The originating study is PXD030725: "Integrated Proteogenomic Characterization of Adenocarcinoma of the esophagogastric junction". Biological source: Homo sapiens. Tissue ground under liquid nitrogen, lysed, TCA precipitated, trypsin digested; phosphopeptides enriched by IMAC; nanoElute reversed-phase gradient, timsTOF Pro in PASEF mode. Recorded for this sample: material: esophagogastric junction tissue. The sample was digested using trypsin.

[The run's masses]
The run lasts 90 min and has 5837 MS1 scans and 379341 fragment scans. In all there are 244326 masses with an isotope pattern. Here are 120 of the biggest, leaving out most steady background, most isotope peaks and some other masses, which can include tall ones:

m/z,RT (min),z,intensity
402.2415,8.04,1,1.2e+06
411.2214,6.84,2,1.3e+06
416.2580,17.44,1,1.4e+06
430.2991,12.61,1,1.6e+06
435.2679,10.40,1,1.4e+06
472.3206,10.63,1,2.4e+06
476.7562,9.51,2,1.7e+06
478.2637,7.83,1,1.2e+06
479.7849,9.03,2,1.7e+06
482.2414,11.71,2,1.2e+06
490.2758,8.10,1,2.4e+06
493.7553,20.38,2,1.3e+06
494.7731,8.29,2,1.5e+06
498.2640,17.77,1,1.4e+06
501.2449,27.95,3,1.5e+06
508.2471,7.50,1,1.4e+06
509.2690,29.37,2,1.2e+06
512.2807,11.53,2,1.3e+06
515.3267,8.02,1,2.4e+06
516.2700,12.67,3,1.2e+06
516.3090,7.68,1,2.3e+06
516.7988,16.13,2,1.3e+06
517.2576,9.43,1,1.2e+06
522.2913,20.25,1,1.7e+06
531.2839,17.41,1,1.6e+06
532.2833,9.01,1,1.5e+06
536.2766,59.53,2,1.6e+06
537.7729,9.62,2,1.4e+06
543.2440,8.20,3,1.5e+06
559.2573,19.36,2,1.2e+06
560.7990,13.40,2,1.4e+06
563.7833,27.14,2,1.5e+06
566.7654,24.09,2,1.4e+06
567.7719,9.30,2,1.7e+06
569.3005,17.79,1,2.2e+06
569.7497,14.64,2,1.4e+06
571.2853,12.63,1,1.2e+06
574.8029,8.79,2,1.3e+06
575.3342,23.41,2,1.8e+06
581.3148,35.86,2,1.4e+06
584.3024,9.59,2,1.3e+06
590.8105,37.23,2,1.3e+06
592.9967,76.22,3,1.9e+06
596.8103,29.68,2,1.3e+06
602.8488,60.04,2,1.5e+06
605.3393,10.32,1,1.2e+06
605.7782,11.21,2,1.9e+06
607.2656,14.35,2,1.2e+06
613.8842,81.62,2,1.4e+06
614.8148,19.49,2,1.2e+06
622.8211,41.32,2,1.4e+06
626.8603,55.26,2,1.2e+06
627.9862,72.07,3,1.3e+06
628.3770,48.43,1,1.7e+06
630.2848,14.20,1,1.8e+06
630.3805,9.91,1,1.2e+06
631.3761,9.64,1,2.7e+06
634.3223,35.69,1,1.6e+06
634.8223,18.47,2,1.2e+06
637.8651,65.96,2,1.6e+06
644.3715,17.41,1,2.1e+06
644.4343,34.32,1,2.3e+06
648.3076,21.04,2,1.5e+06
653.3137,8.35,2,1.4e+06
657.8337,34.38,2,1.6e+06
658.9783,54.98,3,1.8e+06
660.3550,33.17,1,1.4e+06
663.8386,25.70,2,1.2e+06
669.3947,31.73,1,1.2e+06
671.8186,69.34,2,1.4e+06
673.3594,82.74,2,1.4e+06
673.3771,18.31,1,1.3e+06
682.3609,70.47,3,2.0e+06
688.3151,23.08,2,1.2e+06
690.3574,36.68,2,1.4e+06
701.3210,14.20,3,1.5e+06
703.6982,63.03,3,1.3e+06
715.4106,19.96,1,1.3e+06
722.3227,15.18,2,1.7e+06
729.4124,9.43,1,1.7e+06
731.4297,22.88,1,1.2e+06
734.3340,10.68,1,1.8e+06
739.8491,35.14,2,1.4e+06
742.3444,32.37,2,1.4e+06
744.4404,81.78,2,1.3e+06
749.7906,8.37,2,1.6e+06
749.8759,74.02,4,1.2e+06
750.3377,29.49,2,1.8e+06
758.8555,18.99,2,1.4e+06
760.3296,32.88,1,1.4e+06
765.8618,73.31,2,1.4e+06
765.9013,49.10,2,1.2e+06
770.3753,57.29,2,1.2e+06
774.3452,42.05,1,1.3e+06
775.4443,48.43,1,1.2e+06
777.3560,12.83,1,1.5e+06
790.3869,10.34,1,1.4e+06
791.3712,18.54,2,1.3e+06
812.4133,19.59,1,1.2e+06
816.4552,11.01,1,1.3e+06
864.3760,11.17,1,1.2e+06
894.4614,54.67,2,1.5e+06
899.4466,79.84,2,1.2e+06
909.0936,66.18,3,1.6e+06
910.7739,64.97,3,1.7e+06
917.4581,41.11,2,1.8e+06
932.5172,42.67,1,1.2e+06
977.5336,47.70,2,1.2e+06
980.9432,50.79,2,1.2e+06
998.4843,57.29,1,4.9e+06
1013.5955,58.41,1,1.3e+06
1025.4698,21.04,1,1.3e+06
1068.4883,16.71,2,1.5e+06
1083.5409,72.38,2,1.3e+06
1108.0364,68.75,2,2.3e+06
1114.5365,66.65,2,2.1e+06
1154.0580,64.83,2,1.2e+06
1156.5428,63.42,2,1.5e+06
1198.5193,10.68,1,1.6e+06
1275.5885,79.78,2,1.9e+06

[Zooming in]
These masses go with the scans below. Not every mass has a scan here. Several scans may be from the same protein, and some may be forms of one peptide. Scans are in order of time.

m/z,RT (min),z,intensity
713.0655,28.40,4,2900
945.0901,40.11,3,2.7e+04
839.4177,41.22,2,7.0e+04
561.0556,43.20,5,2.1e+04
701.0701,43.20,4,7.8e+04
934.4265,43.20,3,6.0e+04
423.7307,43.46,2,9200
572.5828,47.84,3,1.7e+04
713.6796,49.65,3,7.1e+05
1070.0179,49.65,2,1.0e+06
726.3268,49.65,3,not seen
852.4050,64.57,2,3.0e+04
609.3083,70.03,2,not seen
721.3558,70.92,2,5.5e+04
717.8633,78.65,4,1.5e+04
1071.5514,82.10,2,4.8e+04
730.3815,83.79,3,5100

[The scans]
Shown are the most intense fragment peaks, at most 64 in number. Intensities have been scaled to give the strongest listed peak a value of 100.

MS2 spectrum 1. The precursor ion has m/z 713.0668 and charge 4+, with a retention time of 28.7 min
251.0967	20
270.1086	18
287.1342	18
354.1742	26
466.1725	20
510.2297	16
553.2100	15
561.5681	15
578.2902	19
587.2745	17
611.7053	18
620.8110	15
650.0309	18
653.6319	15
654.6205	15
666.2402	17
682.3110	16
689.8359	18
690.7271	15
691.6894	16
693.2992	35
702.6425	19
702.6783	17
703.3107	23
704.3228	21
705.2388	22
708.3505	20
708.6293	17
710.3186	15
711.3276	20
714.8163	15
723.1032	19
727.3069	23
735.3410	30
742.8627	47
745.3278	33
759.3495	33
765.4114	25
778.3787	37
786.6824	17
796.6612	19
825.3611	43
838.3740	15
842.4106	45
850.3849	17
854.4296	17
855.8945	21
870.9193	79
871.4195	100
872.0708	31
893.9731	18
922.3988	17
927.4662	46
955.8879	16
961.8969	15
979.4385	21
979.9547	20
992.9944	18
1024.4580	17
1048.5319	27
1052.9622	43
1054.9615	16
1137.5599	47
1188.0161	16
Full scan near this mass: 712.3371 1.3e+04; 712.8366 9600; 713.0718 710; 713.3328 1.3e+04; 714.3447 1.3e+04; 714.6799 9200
Best match: none found

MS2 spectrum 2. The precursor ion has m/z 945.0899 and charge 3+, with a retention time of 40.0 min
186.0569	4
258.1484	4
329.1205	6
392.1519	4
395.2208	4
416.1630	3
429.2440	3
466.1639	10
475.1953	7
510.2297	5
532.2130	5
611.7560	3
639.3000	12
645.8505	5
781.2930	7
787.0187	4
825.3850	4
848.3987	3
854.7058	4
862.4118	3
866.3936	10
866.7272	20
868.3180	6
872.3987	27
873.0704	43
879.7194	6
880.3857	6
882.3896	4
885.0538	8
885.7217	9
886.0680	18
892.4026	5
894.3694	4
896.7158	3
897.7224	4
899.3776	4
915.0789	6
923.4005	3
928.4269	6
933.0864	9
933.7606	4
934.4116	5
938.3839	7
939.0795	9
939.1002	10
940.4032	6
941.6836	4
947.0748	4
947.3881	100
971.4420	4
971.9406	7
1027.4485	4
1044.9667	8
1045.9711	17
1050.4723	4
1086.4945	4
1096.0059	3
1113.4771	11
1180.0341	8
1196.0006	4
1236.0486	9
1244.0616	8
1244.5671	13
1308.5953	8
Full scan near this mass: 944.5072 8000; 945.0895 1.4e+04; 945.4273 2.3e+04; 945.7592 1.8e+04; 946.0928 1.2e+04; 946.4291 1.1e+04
Best match: W(diox)QQGNVFSC(cam)SVMHEALHNHYTQK
Conf.: 0.40
Alternative assignments: something unlisted (confidence 0.60)
From: Immunoglobulin gamma-1 heavy chain (P0DOX5) (or a close relative), if the peptide is right
Explained peaks:
186.0569	4	?
258.1484	4	?
329.1205	6	b2-18
392.1519	4	?
395.2208	4	?
416.1630	3	?
429.2440	3	?
466.1639	10	?
475.1953	7	b3
510.2297	5	?
532.2130	5	b4
611.7560	3	?
639.3000	12	?
645.8505	5	?
781.2930	7	?
787.0187	4	?
825.3850	4	?
848.3987	3	?
854.7058	4	?
862.4118	3	?
866.3936	10	?
866.7272	20	?
868.3180	6	?
872.3987	27	y22(3+)
873.0704	43	?
879.7194	6	?
880.3857	6	?
882.3896	4	?
885.0538	8	?
885.7217	9	?
886.0680	18	?
892.4026	5	b7
894.3694	4	?
896.7158	3	?
897.7224	4	?
899.3776	4	?
915.0789	6	?
923.4005	3	?
928.4269	6	?
933.0864	9	?
933.7606	4	?
934.4116	5	?
938.3839	7	?
939.0795	9	precursor-18(3+)
939.1002	10	?
940.4032	6	?
941.6836	4	?
947.0748	4	?
947.3881	100	?
971.4420	4	y16(2+)
971.9406	7	y16(2+) M+1
1027.4485	4	?
1044.9667	8	y17(2+)
1045.9711	17	?
1050.4723	4	?
1086.4945	4	?
1096.0059	3	?
1113.4771	11	?
1180.0341	8	y20(2+)
1196.0006	4	?
1236.0486	9	?
1244.0616	8	y21(2+)
1244.5671	13	y21(2+) M+1
1308.5953	8	?

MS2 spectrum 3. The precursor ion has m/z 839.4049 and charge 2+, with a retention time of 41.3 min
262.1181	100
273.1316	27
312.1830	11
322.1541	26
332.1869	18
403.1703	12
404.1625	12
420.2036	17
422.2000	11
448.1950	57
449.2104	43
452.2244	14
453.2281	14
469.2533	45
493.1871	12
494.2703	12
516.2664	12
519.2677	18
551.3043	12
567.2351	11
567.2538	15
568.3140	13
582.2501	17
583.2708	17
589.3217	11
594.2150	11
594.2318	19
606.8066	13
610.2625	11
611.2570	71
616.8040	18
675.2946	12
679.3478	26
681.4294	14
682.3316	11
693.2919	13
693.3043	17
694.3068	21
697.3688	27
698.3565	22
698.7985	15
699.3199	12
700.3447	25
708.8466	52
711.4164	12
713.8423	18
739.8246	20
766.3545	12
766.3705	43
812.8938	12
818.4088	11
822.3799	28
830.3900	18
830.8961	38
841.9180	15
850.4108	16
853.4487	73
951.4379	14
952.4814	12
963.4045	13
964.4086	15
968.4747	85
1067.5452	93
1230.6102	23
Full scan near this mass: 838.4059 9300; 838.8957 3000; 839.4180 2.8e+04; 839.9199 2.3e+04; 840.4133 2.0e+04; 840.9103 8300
Best match: FNWYVDGVEVHNAK
Conf.: 0.99
Alternative assignments: nothing close
From: Immunoglobulin gamma-1 heavy chain (P0DOX5) (or a close relative)
Explained peaks:
262.1181	100	b2
273.1316	27	?
312.1830	11	?
322.1541	26	?
332.1869	18	y3
403.1703	12	?
404.1625	12	?
420.2036	17	a3
422.2000	11	?
448.1950	57	b3
449.2104	43	?
452.2244	14	y4-17
453.2281	14	?
469.2533	45	y4
493.1871	12	?
494.2703	12	?
516.2664	12	?
519.2677	18	?
551.3043	12	?
567.2351	11	?
567.2538	15	?
568.3140	13	y5
582.2501	17	?
583.2708	17	?
589.3217	11	?
594.2150	11	?
594.2318	19	b4-17
606.8066	13	y11-18(2+)
610.2625	11	?
611.2570	71	b4
616.8040	18	?
675.2946	12	?
679.3478	26	y6-18
681.4294	14	?
682.3316	11	?
693.2919	13	?
693.3043	17	b5-17
694.3068	21	?
697.3688	27	y6
698.3565	22	?
698.7985	15	?
699.3199	12	?
700.3447	25	y12-17(2+)
708.8466	52	y12(2+)
711.4164	12	?
713.8423	18	?
739.8246	20	?
766.3545	12	b13(2+)
766.3705	43	?
812.8938	12	?
818.4088	11	?
822.3799	28	?
830.3900	18	precursor-18(2+)
830.8961	38	precursor-17(2+)
841.9180	15	?
850.4108	16	?
853.4487	73	y8
951.4379	14	y9-17
952.4814	12	?
963.4045	13	?
964.4086	15	b8-17
968.4747	85	y9
1067.5452	93	y10
1230.6102	23	y11

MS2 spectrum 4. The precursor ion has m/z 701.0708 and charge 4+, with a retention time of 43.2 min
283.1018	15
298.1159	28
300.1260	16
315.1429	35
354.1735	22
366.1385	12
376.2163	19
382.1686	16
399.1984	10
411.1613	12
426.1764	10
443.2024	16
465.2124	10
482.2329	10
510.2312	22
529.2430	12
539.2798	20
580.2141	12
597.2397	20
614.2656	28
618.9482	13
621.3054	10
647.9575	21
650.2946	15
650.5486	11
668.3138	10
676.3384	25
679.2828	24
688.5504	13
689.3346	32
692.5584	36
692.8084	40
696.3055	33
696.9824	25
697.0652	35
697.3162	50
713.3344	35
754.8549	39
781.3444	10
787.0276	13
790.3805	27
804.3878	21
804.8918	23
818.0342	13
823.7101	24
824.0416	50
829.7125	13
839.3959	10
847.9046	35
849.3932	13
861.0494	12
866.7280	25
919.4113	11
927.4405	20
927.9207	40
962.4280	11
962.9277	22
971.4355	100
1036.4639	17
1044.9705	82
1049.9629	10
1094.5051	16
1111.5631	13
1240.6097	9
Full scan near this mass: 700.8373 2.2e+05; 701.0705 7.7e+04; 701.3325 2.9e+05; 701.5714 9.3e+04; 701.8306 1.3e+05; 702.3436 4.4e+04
Best match: WQQGNVFSC(cam)SVMHEALHNHYTQK
Conf.: 0.99
Alternative assignments: nothing close
From: Immunoglobulin gamma-1 heavy chain (P0DOX5) (or a close relative)
Explained peaks:
283.1018	15	?
298.1159	28	b2-17
300.1260	16	?
315.1429	35	b2
354.1735	22	?
366.1385	12	?
376.2163	19	y3
382.1686	16	?
399.1984	10	internal QGNV
411.1613	12	?
426.1764	10	b3-17
443.2024	16	b3
465.2124	10	?
482.2329	10	?
510.2312	22	?
529.2430	12	?
539.2798	20	y4
580.2141	12	?
597.2397	20	b5-17
614.2656	28	b5
618.9482	13	y15(3+)
621.3054	10	?
647.9575	21	y16(3+)
650.2946	15	?
650.5486	11	?
668.3138	10	?
676.3384	25	y5
679.2828	24	?
688.5504	13	?
689.3346	32	y11(2+)
692.5584	36	?
692.8084	40	?
696.3055	33	b6-17
696.9824	25	y17(3+)
697.0652	35	?
697.3162	50	y17(3+) M+1
713.3344	35	b6
754.8549	39	y12(2+)
781.3444	10	?
787.0276	13	y20(3+)
790.3805	27	y6
804.3878	21	y13(2+)
804.8918	23	y13(2+) M+1
818.0342	13	?
823.7101	24	?
824.0416	50	?
829.7125	13	y21(3+)
839.3959	10	y14-17(2+)
847.9046	35	y14(2+)
849.3932	13	?
861.0494	12	?
866.7280	25	?
919.4113	11	y15-17(2+)
927.4405	20	y7
927.9207	40	y15(2+)
962.4280	11	y16-18(2+)
962.9277	22	y16-17(2+)
971.4355	100	y16(2+)
1036.4639	17	y17-17(2+)
1044.9705	82	y17(2+)
1049.9629	10	?
1094.5051	16	y18(2+)
1111.5631	13	y9
1240.6097	9	y10

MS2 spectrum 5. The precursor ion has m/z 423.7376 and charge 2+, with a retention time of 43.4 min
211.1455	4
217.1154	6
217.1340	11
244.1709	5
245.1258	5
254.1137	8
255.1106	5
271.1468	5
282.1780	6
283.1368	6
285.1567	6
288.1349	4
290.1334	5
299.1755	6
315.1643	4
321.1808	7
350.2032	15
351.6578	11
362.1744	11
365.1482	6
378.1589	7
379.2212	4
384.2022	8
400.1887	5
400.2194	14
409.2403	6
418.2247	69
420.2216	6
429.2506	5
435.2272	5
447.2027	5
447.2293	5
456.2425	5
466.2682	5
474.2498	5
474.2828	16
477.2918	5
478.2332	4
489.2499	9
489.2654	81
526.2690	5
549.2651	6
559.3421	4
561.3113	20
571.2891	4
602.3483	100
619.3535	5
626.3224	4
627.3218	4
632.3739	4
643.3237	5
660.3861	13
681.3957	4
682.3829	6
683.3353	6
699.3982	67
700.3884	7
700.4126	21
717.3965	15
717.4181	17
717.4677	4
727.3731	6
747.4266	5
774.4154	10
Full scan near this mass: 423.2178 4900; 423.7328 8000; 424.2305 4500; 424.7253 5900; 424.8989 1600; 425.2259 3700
Best match: FPLAPSSK
Conf.: 0.99
Alternative assignments: nothing close
From: Immunoglobulin gamma-1 heavy chain (P0DOX5) (or a close relative)
Explained peaks:
211.1455	4	?
217.1154	6	y2-17
217.1340	11	a2
244.1709	5	?
245.1258	5	b2
254.1137	8	?
255.1106	5	?
271.1468	5	?
282.1780	6	internal PLA
283.1368	6	?
285.1567	6	?
288.1349	4	?
290.1334	5	?
299.1755	6	?
315.1643	4	?
321.1808	7	y3
350.2032	15	y7(2+)
351.6578	11	?
362.1744	11	?
365.1482	6	?
378.1589	7	?
379.2212	4	?
384.2022	8	?
400.1887	5	?
400.2194	14	y4-18
409.2403	6	?
418.2247	69	y4
420.2216	6	?
429.2506	5	b4
435.2272	5	?
447.2027	5	?
447.2293	5	?
456.2425	5	?
466.2682	5	?
474.2498	5	?
474.2828	16	?
477.2918	5	?
478.2332	4	?
489.2499	9	?
489.2654	81	y5
526.2690	5	?
549.2651	6	?
559.3421	4	?
561.3113	20	?
571.2891	4	?
602.3483	100	y6
619.3535	5	?
626.3224	4	?
627.3218	4	?
632.3739	4	?
643.3237	5	?
660.3861	13	?
681.3957	4	y7-18
682.3829	6	y7-17
683.3353	6	?
699.3982	67	y7
700.3884	7	?
700.4126	21	?
717.3965	15	?
717.4181	17	?
717.4677	4	?
727.3731	6	?
747.4266	5	?
774.4154	10	?

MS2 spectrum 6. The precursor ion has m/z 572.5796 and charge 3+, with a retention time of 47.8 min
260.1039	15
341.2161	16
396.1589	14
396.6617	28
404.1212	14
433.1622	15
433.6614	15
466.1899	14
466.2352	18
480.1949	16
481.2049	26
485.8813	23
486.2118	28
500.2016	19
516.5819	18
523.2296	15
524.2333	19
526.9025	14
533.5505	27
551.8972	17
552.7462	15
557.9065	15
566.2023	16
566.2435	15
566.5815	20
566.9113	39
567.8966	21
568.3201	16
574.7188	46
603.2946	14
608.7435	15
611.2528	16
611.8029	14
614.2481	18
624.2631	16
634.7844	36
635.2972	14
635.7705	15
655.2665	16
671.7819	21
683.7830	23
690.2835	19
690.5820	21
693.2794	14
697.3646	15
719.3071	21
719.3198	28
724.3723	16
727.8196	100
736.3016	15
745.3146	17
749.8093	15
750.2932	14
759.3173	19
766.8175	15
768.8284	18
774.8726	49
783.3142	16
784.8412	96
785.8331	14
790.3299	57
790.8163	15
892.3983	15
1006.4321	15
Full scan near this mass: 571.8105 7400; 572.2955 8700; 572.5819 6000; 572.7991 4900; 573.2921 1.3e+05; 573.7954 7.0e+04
Compared with scan 3, this peptide measures about 37.92 Da heavier. Shared peaks include scan 3's b4, y5 and y6. Moved by the same mass, divided by the ion's charge: that scan's y12(2+) to 727.82.
Best match: FNWYVDGVEVHNAK with a calcium ion in place of two protons (+37.947 Da); the site is not settled
Conf.: 0.90
Alternative assignments: nothing close
From: Immunoglobulin gamma-1 heavy chain (P0DOX5) (or a close relative)
Explained peaks:
260.1039	15	?
341.2161	16	?
396.1589	14	?
396.6617	28	?
404.1212	14	?
433.1622	15	?
433.6614	15	?
466.1899	14	?
466.2352	18	?
480.1949	16	?
481.2049	26	?
485.8813	23	?
486.2118	28	?
500.2016	19	?
516.5819	18	?
523.2296	15	?
524.2333	19	?
526.9025	14	?
533.5505	27	?
551.8972	17	?
552.7462	15	?
557.9065	15	?
566.2023	16	?
566.2435	15	?
566.5815	20	precursor-18(3+)
566.9113	39	precursor-17(3+)
567.8966	21	?
568.3201	16	y5
574.7188	46	?
603.2946	14	?
608.7435	15	?
611.2528	16	b4
611.8029	14	?
614.2481	18	?
624.2631	16	?
634.7844	36	y11(2+)
635.2972	14	?
635.7705	15	?
655.2665	16	?
671.7819	21	?
683.7830	23	b11-18(2+)
690.2835	19	?
690.5820	21	?
693.2794	14	?
697.3646	15	y6
719.3071	21	y12-17(2+)
719.3198	28	?
724.3723	16	?
727.8196	100	y12(2+)
736.3016	15	?
745.3146	17	?
749.8093	15	b12(2+)
750.2932	14	?
759.3173	19	?
766.8175	15	?
768.8284	18	?
774.8726	49	?
783.3142	16	?
784.8412	96	y13(2+)
785.8331	14	?
790.3299	57	?
790.8163	15	?
892.3983	15	?
1006.4321	15	y9

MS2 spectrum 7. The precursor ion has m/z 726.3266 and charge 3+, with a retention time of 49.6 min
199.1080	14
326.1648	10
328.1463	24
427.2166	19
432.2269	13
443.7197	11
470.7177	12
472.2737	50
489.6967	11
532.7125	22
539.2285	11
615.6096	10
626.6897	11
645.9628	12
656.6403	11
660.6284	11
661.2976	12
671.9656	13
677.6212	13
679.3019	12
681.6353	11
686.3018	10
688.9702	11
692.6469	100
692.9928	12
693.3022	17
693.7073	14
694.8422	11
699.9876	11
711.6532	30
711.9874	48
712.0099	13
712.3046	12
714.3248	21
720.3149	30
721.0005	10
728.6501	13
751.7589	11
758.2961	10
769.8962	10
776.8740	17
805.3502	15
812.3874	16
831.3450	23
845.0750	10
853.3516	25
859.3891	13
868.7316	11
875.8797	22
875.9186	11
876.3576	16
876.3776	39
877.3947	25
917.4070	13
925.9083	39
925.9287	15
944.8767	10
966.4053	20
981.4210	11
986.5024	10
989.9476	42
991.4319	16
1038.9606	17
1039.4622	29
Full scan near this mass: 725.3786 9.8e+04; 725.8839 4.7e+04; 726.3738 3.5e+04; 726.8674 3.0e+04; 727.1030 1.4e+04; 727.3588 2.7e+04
Best match: TPEVTC(cam)VVVDVSHEDPEVK, carrying a calcium ion in place of two protons (+37.947 Da) at an undetermined site
Conf.: 0.40
Alternative assignments: something unlisted (confidence 0.60)
From: Immunoglobulin gamma-1 heavy chain (P0DOX5) (or a close relative), if the peptide is right
Explained peaks:
199.1080	14	b2
326.1648	10	?
328.1463	24	b3
427.2166	19	b4
432.2269	13	?
443.7197	11	?
470.7177	12	?
472.2737	50	y4
489.6967	11	y8(2+)
532.7125	22	?
539.2285	11	y9(2+)
615.6096	10	?
626.6897	11	?
645.9628	12	?
656.6403	11	?
660.6284	11	?
661.2976	12	?
671.9656	13	?
677.6212	13	?
679.3019	12	?
681.6353	11	?
686.3018	10	?
688.9702	11	?
692.6469	100	y18(3+)
692.9928	12	?
693.3022	17	?
693.7073	14	?
694.8422	11	?
699.9876	11	?
711.6532	30	?
711.9874	48	?
712.0099	13	?
712.3046	12	?
714.3248	21	?
720.3149	30	precursor-18(3+)
721.0005	10	?
728.6501	13	?
751.7589	11	?
758.2961	10	?
769.8962	10	?
776.8740	17	b14(2+)
805.3502	15	?
812.3874	16	?
831.3450	23	?
845.0750	10	?
853.3516	25	b15(2+)
859.3891	13	?
868.7316	11	?
875.8797	22	y15(2+)
875.9186	11	?
876.3576	16	?
876.3776	39	y15(2+) M+1
877.3947	25	?
917.4070	13	?
925.9083	39	?
925.9287	15	?
944.8767	10	?
966.4053	20	b17(2+)
981.4210	11	y17-17(2+)
986.5024	10	?
989.9476	42	y17(2+)
991.4319	16	?
1038.9606	17	?
1039.4622	29	?

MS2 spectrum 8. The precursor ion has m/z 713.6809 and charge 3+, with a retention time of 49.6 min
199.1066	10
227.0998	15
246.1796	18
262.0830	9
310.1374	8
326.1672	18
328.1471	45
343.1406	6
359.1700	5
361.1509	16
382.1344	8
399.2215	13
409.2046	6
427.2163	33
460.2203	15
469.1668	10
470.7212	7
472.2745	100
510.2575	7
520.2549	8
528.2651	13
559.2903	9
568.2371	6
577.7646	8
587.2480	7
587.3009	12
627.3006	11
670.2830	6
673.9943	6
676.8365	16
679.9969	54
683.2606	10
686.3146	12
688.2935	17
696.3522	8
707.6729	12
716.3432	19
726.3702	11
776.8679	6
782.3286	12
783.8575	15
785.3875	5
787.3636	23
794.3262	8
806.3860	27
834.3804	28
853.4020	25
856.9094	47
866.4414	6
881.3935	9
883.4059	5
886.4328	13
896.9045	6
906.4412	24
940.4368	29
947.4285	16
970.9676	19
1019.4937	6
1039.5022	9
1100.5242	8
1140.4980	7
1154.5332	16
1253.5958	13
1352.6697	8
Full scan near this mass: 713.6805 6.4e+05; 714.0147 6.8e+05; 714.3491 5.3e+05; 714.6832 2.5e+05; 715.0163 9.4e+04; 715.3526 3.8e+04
Best match: TPEVTC(cam)VVVDVSHEDPEVK
Conf.: 0.99
Alternative assignments: nothing close
From: Immunoglobulin gamma-1 heavy chain (P0DOX5) (or a close relative)
Explained peaks:
199.1066	10	b2
227.0998	15	internal PE
246.1796	18	y2
262.0830	9	internal TC(cam)
310.1374	8	b3-18
326.1672	18	internal PEV
328.1471	45	b3
343.1406	6	internal VTC(cam)-18
359.1700	5	?
361.1509	16	internal VTC(cam)
382.1344	8	internal HED
399.2215	13	a4
409.2046	6	b4-18
427.2163	33	b4
460.2203	15	internal VTC(cam)V
469.1668	10	internal SHED
470.7212	7	y8(2+)
472.2745	100	y4
510.2575	7	b5-18
520.2549	8	y9(2+)
528.2651	13	b5
559.2903	9	?
568.2371	6	?
577.7646	8	y10(2+)
587.2480	7	internal PEVTC(cam)
587.3009	12	y5
627.3006	11	y11(2+)
670.2830	6	b6-18
673.9943	6	?
676.8365	16	y12(2+)
679.9969	54	y18(3+)
683.2606	10	?
686.3146	12	internal PEVTC(cam)V
688.2935	17	b6
696.3522	8	?
707.6729	12	precursor-18(3+)
716.3432	19	y6
726.3702	11	y13(2+)
776.8679	6	b14(2+)
782.3286	12	?
783.8575	15	?
785.3875	5	?
787.3636	23	b7
794.3262	8	?
806.3860	27	y14(2+)
834.3804	28	b15(2+)
853.4020	25	y7
856.9094	47	y15(2+)
866.4414	6	?
881.3935	9	?
883.4059	5	?
886.4328	13	b8
896.9045	6	?
906.4412	24	y16(2+)
940.4368	29	y8
947.4285	16	b17(2+)
970.9676	19	y17(2+)
1019.4937	6	y18(2+)
1039.5022	9	y9
1100.5242	8	b10
1140.4980	7	?
1154.5332	16	y10
1253.5958	13	y11
1352.6697	8	y12

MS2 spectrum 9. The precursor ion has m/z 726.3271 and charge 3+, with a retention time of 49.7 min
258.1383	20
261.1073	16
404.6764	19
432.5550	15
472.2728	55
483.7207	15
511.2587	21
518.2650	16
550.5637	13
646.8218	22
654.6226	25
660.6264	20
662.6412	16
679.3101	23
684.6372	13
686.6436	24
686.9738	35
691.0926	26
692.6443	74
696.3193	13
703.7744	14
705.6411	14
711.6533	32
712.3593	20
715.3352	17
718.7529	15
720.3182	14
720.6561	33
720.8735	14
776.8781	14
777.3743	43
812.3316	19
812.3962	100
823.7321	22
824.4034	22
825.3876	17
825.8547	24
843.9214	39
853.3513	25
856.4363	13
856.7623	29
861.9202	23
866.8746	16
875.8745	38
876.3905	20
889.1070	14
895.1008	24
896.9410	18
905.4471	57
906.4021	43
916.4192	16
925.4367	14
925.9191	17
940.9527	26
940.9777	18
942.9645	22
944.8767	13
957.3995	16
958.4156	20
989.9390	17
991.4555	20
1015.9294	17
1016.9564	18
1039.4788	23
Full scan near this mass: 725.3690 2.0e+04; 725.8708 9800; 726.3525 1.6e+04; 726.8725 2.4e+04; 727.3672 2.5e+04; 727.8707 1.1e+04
Best match: TPEVTC(cam)VVVDVSHEDPEVK with a calcium ion in place of two protons (+37.947 Da); the site is not settled
Conf.: 0.30
Alternative assignments: something unlisted (confidence 0.70)
From: Immunoglobulin gamma-1 heavy chain (P0DOX5) (or a close relative), if the peptide is right
Explained peaks:
258.1383	20	?
261.1073	16	?
404.6764	19	?
432.5550	15	?
472.2728	55	y4
483.7207	15	?
511.2587	21	?
518.2650	16	?
550.5637	13	?
646.8218	22	?
654.6226	25	?
660.6264	20	?
662.6412	16	?
679.3101	23	?
684.6372	13	?
686.6436	24	?
686.9738	35	?
691.0926	26	?
692.6443	74	y18(3+)
696.3193	13	?
703.7744	14	?
705.6411	14	?
711.6533	32	?
712.3593	20	b13(2+)
715.3352	17	?
718.7529	15	?
720.3182	14	precursor-18(3+)
720.6561	33	precursor-17(3+)
720.8735	14	?
776.8781	14	b14(2+)
777.3743	43	?
812.3316	19	?
812.3962	100	?
823.7321	22	?
824.4034	22	?
825.3876	17	?
825.8547	24	?
843.9214	39	?
853.3513	25	b15(2+)
856.4363	13	?
856.7623	29	?
861.9202	23	?
866.8746	16	y15-18(2+)
875.8745	38	y15(2+)
876.3905	20	?
889.1070	14	?
895.1008	24	?
896.9410	18	?
905.4471	57	?
906.4021	43	?
916.4192	16	y16-18(2+)
925.4367	14	y16(2+)
925.9191	17	?
940.9527	26	?
940.9777	18	?
942.9645	22	?
944.8767	13	?
957.3995	16	b17-18(2+)
958.4156	20	?
989.9390	17	y17(2+)
991.4555	20	?
1015.9294	17	b18(2+)
1016.9564	18	?
1039.4788	23	?

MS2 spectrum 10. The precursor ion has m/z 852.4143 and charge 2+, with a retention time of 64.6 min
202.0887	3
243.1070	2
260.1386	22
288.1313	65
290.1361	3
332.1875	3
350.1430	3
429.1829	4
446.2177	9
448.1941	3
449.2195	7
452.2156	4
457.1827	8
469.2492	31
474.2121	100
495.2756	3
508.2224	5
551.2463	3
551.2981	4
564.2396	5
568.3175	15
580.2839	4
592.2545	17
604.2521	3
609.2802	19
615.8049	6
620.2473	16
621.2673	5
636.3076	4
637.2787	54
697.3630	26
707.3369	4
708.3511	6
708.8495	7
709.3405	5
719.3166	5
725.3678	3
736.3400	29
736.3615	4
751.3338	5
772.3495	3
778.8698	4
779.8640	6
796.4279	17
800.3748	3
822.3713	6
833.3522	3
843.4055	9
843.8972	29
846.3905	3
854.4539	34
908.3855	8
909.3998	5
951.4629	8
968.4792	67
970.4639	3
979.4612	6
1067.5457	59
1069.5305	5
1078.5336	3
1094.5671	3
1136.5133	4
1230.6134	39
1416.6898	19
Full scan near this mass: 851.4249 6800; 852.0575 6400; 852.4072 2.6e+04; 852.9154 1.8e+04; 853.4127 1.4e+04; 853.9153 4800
Compared with scan 3, this peptide measures about 26.02 Da heavier. Shared peaks include that scan's y3, y4, y5, y6, y9, y10, y11 and y12(2+). Moved by the same mass: scan 3's b2 to 288.13, b3 to 474.21, b4 to 637.28.
Best match: (+26)-FNWYVDGVEVHNAK
Conf.: 0.70
Alternative assignments: something unlisted (confidence 0.30)
From: Immunoglobulin gamma-1 heavy chain (P0DOX5) (or a close relative), if the peptide is right
Explained peaks:
202.0887	3	?
243.1070	2	?
260.1386	22	a2
288.1313	65	b2
290.1361	3	?
332.1875	3	y3
350.1430	3	?
429.1829	4	?
446.2177	9	a3
448.1941	3	?
449.2195	7	internal WYV
452.2156	4	?
457.1827	8	b3-17
469.2492	31	y4
474.2121	100	b3
495.2756	3	?
508.2224	5	?
551.2463	3	?
551.2981	4	y5-17
564.2396	5	internal WYVD
568.3175	15	y5
580.2839	4	?
592.2545	17	?
604.2521	3	?
609.2802	19	a4
615.8049	6	y11(2+)
620.2473	16	b4-17
621.2673	5	?
636.3076	4	?
637.2787	54	b4
697.3630	26	y6
707.3369	4	?
708.3511	6	a5
708.8495	7	y12(2+)
709.3405	5	?
719.3166	5	b5-17
725.3678	3	?
736.3400	29	b5
736.3615	4	?
751.3338	5	?
772.3495	3	?
778.8698	4	?
779.8640	6	?
796.4279	17	y7
800.3748	3	?
822.3713	6	?
833.3522	3	b6-18
843.4055	9	precursor-18(2+)
843.8972	29	precursor-17(2+)
846.3905	3	?
854.4539	34	?
908.3855	8	b7
909.3998	5	?
951.4629	8	y9-17
968.4792	67	y9
970.4639	3	?
979.4612	6	?
1067.5457	59	y10
1069.5305	5	?
1078.5336	3	?
1094.5671	3	?
1136.5133	4	b9
1230.6134	39	y11
1416.6898	19	y12

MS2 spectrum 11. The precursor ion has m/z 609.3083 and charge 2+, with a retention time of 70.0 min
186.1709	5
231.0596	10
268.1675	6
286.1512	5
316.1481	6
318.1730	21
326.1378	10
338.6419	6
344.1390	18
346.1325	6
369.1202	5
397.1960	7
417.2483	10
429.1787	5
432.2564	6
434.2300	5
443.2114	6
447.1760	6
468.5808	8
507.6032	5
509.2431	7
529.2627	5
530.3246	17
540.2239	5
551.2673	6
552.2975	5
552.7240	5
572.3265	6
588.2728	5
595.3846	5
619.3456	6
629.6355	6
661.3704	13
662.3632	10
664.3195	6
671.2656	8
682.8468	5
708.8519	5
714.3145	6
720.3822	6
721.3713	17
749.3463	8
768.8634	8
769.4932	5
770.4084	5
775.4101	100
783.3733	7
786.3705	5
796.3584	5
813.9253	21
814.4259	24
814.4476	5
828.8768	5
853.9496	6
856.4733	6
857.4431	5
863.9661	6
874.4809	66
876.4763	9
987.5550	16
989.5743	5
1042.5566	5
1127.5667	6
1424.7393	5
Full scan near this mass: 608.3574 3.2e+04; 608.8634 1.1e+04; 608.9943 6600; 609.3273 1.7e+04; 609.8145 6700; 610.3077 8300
Best match: N(deam)DIVNMLVGNK
Conf.: 0.95
Alternative assignments: nothing close
From: Ras-related protein Rab-18 (RAB18, Q9NP72)
Explained peaks:
186.1709	5	?
231.0596	10	b2
268.1675	6	?
286.1512	5	?
316.1481	6	a3
318.1730	21	y3
326.1378	10	b3-18
338.6419	6	?
344.1390	18	b3
346.1325	6	?
369.1202	5	?
397.1960	7	?
417.2483	10	y4
429.1787	5	?
432.2564	6	?
434.2300	5	?
443.2114	6	b4
447.1760	6	?
468.5808	8	?
507.6032	5	?
509.2431	7	?
529.2627	5	?
530.3246	17	y5
540.2239	5	b5-17
551.2673	6	?
552.2975	5	?
552.7240	5	?
572.3265	6	?
588.2728	5	?
595.3846	5	?
619.3456	6	?
629.6355	6	?
661.3704	13	y6
662.3632	10	?
664.3195	6	?
671.2656	8	b6-17
682.8468	5	?
708.8519	5	?
714.3145	6	?
720.3822	6	?
721.3713	17	?
749.3463	8	?
768.8634	8	?
769.4932	5	?
770.4084	5	?
775.4101	100	y7
783.3733	7	b7-18
786.3705	5	?
796.3584	5	?
813.9253	21	?
814.4259	24	?
814.4476	5	?
828.8768	5	?
853.9496	6	?
856.4733	6	?
857.4431	5	y8-17
863.9661	6	?
874.4809	66	y8
876.4763	9	?
987.5550	16	y9
989.5743	5	?
1042.5566	5	?
1127.5667	6	?
1424.7393	5	?

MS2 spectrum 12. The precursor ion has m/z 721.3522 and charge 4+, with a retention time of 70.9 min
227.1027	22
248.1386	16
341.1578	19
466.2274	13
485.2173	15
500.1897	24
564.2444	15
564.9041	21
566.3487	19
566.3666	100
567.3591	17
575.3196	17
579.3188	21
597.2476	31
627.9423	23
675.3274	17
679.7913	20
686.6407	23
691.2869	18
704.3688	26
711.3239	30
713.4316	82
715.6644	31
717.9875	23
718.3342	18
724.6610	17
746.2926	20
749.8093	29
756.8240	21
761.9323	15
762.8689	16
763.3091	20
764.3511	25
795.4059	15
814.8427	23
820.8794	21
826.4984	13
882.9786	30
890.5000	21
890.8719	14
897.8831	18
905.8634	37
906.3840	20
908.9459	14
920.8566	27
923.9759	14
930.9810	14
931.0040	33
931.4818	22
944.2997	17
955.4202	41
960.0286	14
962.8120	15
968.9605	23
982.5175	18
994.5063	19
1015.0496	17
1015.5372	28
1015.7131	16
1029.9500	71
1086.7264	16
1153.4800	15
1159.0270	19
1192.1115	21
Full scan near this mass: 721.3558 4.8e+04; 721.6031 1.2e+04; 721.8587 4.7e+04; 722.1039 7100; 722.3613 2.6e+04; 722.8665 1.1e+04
Best match: THTC(cam)PPC(cam)PAPELLGGPSVFLFPPKPK with a calcium ion in place of two protons (+37.947 Da); the site is not settled
Conf.: 0.40
Alternative assignments: something unlisted (confidence 0.60)
From: Immunoglobulin gamma-1 heavy chain (P0DOX5) (or a close relative), if the peptide is right
Explained peaks:
227.1027	22	?
248.1386	16	?
341.1578	19	?
466.2274	13	?
485.2173	15	?
500.1897	24	b4
564.2444	15	?
564.9041	21	?
566.3487	19	?
566.3666	100	y5
567.3591	17	?
575.3196	17	?
579.3188	21	?
597.2476	31	b5
627.9423	23	?
675.3274	17	?
679.7913	20	?
686.6407	23	?
691.2869	18	?
704.3688	26	?
711.3239	30	?
713.4316	82	y6
715.6644	31	?
717.9875	23	?
718.3342	18	?
724.6610	17	?
746.2926	20	?
749.8093	29	?
756.8240	21	b13(2+)
761.9323	15	?
762.8689	16	?
763.3091	20	?
764.3511	25	?
795.4059	15	?
814.8427	23	?
820.8794	21	?
826.4984	13	?
882.9786	30	?
890.5000	21	?
890.8719	14	?
897.8831	18	?
905.8634	37	?
906.3840	20	?
908.9459	14	?
920.8566	27	?
923.9759	14	?
930.9810	14	?
931.0040	33	y17(2+)
931.4818	22	?
944.2997	17	?
955.4202	41	b18(2+)
960.0286	14	?
962.8120	15	?
968.9605	23	?
982.5175	18	?
994.5063	19	?
1015.0496	17	y19(2+)
1015.5372	28	?
1015.7131	16	?
1029.9500	71	?
1086.7264	16	?
1153.4800	15	?
1159.0270	19	b21(2+)
1192.1115	21	y22(2+)

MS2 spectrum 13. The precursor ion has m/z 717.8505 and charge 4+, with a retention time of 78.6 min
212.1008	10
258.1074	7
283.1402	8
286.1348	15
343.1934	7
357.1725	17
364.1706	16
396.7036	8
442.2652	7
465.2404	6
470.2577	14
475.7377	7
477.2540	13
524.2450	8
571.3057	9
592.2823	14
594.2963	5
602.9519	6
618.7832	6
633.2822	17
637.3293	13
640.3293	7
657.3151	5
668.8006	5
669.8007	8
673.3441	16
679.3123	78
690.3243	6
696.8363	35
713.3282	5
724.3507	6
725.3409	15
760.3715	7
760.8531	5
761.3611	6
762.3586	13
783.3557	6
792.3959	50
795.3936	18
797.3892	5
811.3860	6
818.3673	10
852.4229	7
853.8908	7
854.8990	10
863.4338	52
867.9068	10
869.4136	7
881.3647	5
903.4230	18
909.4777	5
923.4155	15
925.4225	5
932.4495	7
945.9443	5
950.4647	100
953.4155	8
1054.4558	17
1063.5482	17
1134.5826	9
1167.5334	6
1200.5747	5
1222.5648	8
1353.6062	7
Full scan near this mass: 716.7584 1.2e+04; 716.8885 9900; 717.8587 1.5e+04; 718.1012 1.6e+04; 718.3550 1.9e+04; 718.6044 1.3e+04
Best match: not identified

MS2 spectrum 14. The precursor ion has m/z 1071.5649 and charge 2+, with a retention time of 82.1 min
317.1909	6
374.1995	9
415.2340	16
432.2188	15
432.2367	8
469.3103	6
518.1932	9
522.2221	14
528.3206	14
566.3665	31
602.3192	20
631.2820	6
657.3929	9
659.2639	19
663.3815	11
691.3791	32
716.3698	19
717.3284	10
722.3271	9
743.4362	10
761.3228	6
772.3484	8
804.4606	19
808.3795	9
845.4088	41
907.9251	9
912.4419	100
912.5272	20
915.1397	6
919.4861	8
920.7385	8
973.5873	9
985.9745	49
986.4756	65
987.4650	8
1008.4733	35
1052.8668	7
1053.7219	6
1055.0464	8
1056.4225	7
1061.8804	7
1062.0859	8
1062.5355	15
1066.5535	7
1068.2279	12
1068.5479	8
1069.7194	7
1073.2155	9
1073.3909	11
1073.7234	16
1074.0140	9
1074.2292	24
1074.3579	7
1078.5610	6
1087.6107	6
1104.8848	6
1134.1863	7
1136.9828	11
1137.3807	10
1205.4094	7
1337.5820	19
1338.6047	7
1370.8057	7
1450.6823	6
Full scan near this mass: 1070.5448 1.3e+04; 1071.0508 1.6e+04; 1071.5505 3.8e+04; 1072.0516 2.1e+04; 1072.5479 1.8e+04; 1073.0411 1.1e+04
Best match: C(triox)PAPELLGGPSVFLFPPKPK
Conf.: 0.35
Alternative assignments: something unlisted (confidence 0.65)
From: Immunoglobulin gamma-1 heavy chain (P0DOX5) (or a close relative), if the peptide is right
Explained peaks:
317.1909	6	?
374.1995	9	?
415.2340	16	?
432.2188	15	?
432.2367	8	?
469.3103	6	y4
518.1932	9	?
522.2221	14	?
528.3206	14	?
566.3665	31	y5
602.3192	20	?
631.2820	6	?
657.3929	9	y12(2+)
659.2639	19	b6
663.3815	11	?
691.3791	32	?
716.3698	19	?
717.3284	10	?
722.3271	9	?
743.4362	10	?
761.3228	6	?
772.3484	8	b7
804.4606	19	?
808.3795	9	?
845.4088	41	?
907.9251	9	?
912.4419	100	?
912.5272	20	?
915.1397	6	?
919.4861	8	?
920.7385	8	?
973.5873	9	y8
985.9745	49	?
986.4756	65	?
987.4650	8	?
1008.4733	35	?
1052.8668	7	?
1053.7219	6	?
1055.0464	8	?
1056.4225	7	?
1061.8804	7	?
1062.0859	8	?
1062.5355	15	?
1066.5535	7	?
1068.2279	12	?
1068.5479	8	?
1069.7194	7	?
1073.2155	9	?
1073.3909	11	?
1073.7234	16	?
1074.0140	9	?
1074.2292	24	?
1074.3579	7	?
1078.5610	6	?
1087.6107	6	?
1104.8848	6	?
1134.1863	7	?
1136.9828	11	?
1137.3807	10	?
1205.4094	7	?
1337.5820	19	?
1338.6047	7	?
1370.8057	7	y13
1450.6823	6	?

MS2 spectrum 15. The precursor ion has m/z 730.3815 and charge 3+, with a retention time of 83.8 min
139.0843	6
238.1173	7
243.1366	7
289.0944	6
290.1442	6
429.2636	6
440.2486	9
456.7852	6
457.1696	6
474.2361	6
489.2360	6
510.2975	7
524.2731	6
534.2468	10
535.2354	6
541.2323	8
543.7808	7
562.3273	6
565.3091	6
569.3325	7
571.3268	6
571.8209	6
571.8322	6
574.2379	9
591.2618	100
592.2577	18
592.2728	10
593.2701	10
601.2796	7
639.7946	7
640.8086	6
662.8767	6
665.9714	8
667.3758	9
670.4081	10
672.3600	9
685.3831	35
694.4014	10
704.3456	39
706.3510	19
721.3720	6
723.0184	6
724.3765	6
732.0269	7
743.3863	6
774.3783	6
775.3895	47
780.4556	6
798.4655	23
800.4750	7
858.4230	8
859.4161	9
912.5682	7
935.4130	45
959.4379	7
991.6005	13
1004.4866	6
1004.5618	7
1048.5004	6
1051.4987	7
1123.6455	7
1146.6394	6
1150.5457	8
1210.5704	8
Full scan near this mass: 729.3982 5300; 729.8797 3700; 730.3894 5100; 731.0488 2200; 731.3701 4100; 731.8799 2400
Best match: ITAQTAVLIETLC(cam)ALGAQC(cam)R
Conf.: 0.90
Alternative assignments: nothing close
From: S-adenosylhomocysteine hydrolase-like protein 1 (AHCYL1, O43865)
Explained peaks:
139.0843	6	?
238.1173	7	?
243.1366	7	?
289.0944	6	internal QC(cam)
290.1442	6	?
429.2636	6	?
440.2486	9	?
456.7852	6	?
457.1696	6	?
474.2361	6	?
489.2360	6	?
510.2975	7	?
524.2731	6	?
534.2468	10	y4
535.2354	6	?
541.2323	8	?
543.7808	7	?
562.3273	6	?
565.3091	6	?
569.3325	7	?
571.3268	6	?
571.8209	6	?
571.8322	6	?
574.2379	9	y5-17
591.2618	100	y5
592.2577	18	?
592.2728	10	?
593.2701	10	?
601.2796	7	?
639.7946	7	y11(2+)
640.8086	6	?
662.8767	6	?
665.9714	8	?
667.3758	9	b7-18
670.4081	10	?
672.3600	9	?
685.3831	35	b7
694.4014	10	?
704.3456	39	y6
706.3510	19	?
721.3720	6	?
723.0184	6	?
724.3765	6	precursor-18(3+)
732.0269	7	?
743.3863	6	?
774.3783	6	?
775.3895	47	y7
780.4556	6	b8-18
798.4655	23	b8
800.4750	7	?
858.4230	8	?
859.4161	9	?
912.5682	7	?
935.4130	45	y8
959.4379	7	?
991.6005	13	?
1004.4866	6	?
1004.5618	7	?
1048.5004	6	y9
1051.4987	7	?
1123.6455	7	?
1146.6394	6	?
1150.5457	8	?
1210.5704	8	?

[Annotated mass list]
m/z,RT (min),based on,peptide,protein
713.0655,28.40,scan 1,unknown,-
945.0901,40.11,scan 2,W(diox)QQGNVFSC(cam)SVMHEALHNHYTQK (only a guess),"Immunoglobulin gamma-1 heavy chain (P0DOX5) (or a close relative), if the peptide is right"
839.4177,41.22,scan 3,FNWYVDGVEVHNAK,Immunoglobulin gamma-1 heavy chain (P0DOX5) (or a close relative)
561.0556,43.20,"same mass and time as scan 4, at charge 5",WQQGNVFSC(cam)SVMHEALHNHYTQK,Immunoglobulin gamma-1 heavy chain (P0DOX5) (or a close relative)
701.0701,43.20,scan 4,WQQGNVFSC(cam)SVMHEALHNHYTQK,Immunoglobulin gamma-1 heavy chain (P0DOX5) (or a close relative)
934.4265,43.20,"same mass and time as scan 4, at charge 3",WQQGNVFSC(cam)SVMHEALHNHYTQK,Immunoglobulin gamma-1 heavy chain (P0DOX5) (or a close relative)
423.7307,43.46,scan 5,FPLAPSSK,Immunoglobulin gamma-1 heavy chain (P0DOX5) (or a close relative)
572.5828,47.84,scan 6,FNWYVDGVEVHNAK + a calcium ion in place of two protons (+37.947 Da) (site open),Immunoglobulin gamma-1 heavy chain (P0DOX5) (or a close relative)
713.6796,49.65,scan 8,TPEVTC(cam)VVVDVSHEDPEVK,Immunoglobulin gamma-1 heavy chain (P0DOX5) (or a close relative)
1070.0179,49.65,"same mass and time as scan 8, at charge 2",TPEVTC(cam)VVVDVSHEDPEVK,Immunoglobulin gamma-1 heavy chain (P0DOX5) (or a close relative)
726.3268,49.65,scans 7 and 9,"TPEVTC(cam)VVVDVSHEDPEVK and a calcium ion in place of two protons (+37.947 Da), position not fixed by the fragments (only a guess)","Immunoglobulin gamma-1 heavy chain (P0DOX5) (or a close relative), if the peptide is right"
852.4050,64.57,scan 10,(+26)-FNWYVDGVEVHNAK (uncertain),"Immunoglobulin gamma-1 heavy chain (P0DOX5) (or a close relative), if the peptide is right"
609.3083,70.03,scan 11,N(deam)DIVNMLVGNK,RAB18
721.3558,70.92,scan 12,THTC(cam)PPC(cam)PAPELLGGPSVFLFPPKPK + a calcium ion in place of two protons (+37.947 Da) (site open) (only a guess),"Immunoglobulin gamma-1 heavy chain (P0DOX5) (or a close relative), if the peptide is right"
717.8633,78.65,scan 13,unknown,-
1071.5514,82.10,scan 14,C(triox)PAPELLGGPSVFLFPPKPK (only a guess),"Immunoglobulin gamma-1 heavy chain (P0DOX5) (or a close relative), if the peptide is right"
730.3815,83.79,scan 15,ITAQTAVLIETLC(cam)ALGAQC(cam)R,AHCYL1

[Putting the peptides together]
- Scans 3, 4, 5, 6 and 8: 4 peptides of Immunoglobulin gamma-1 heavy chain (P0DOX5). These scans cover residues 128-135, 258-290 and 419-441 of its 449 residues. Each could also come from a close relative. Scans 2, 7, 9, 10, 12 and 14 may belong here too.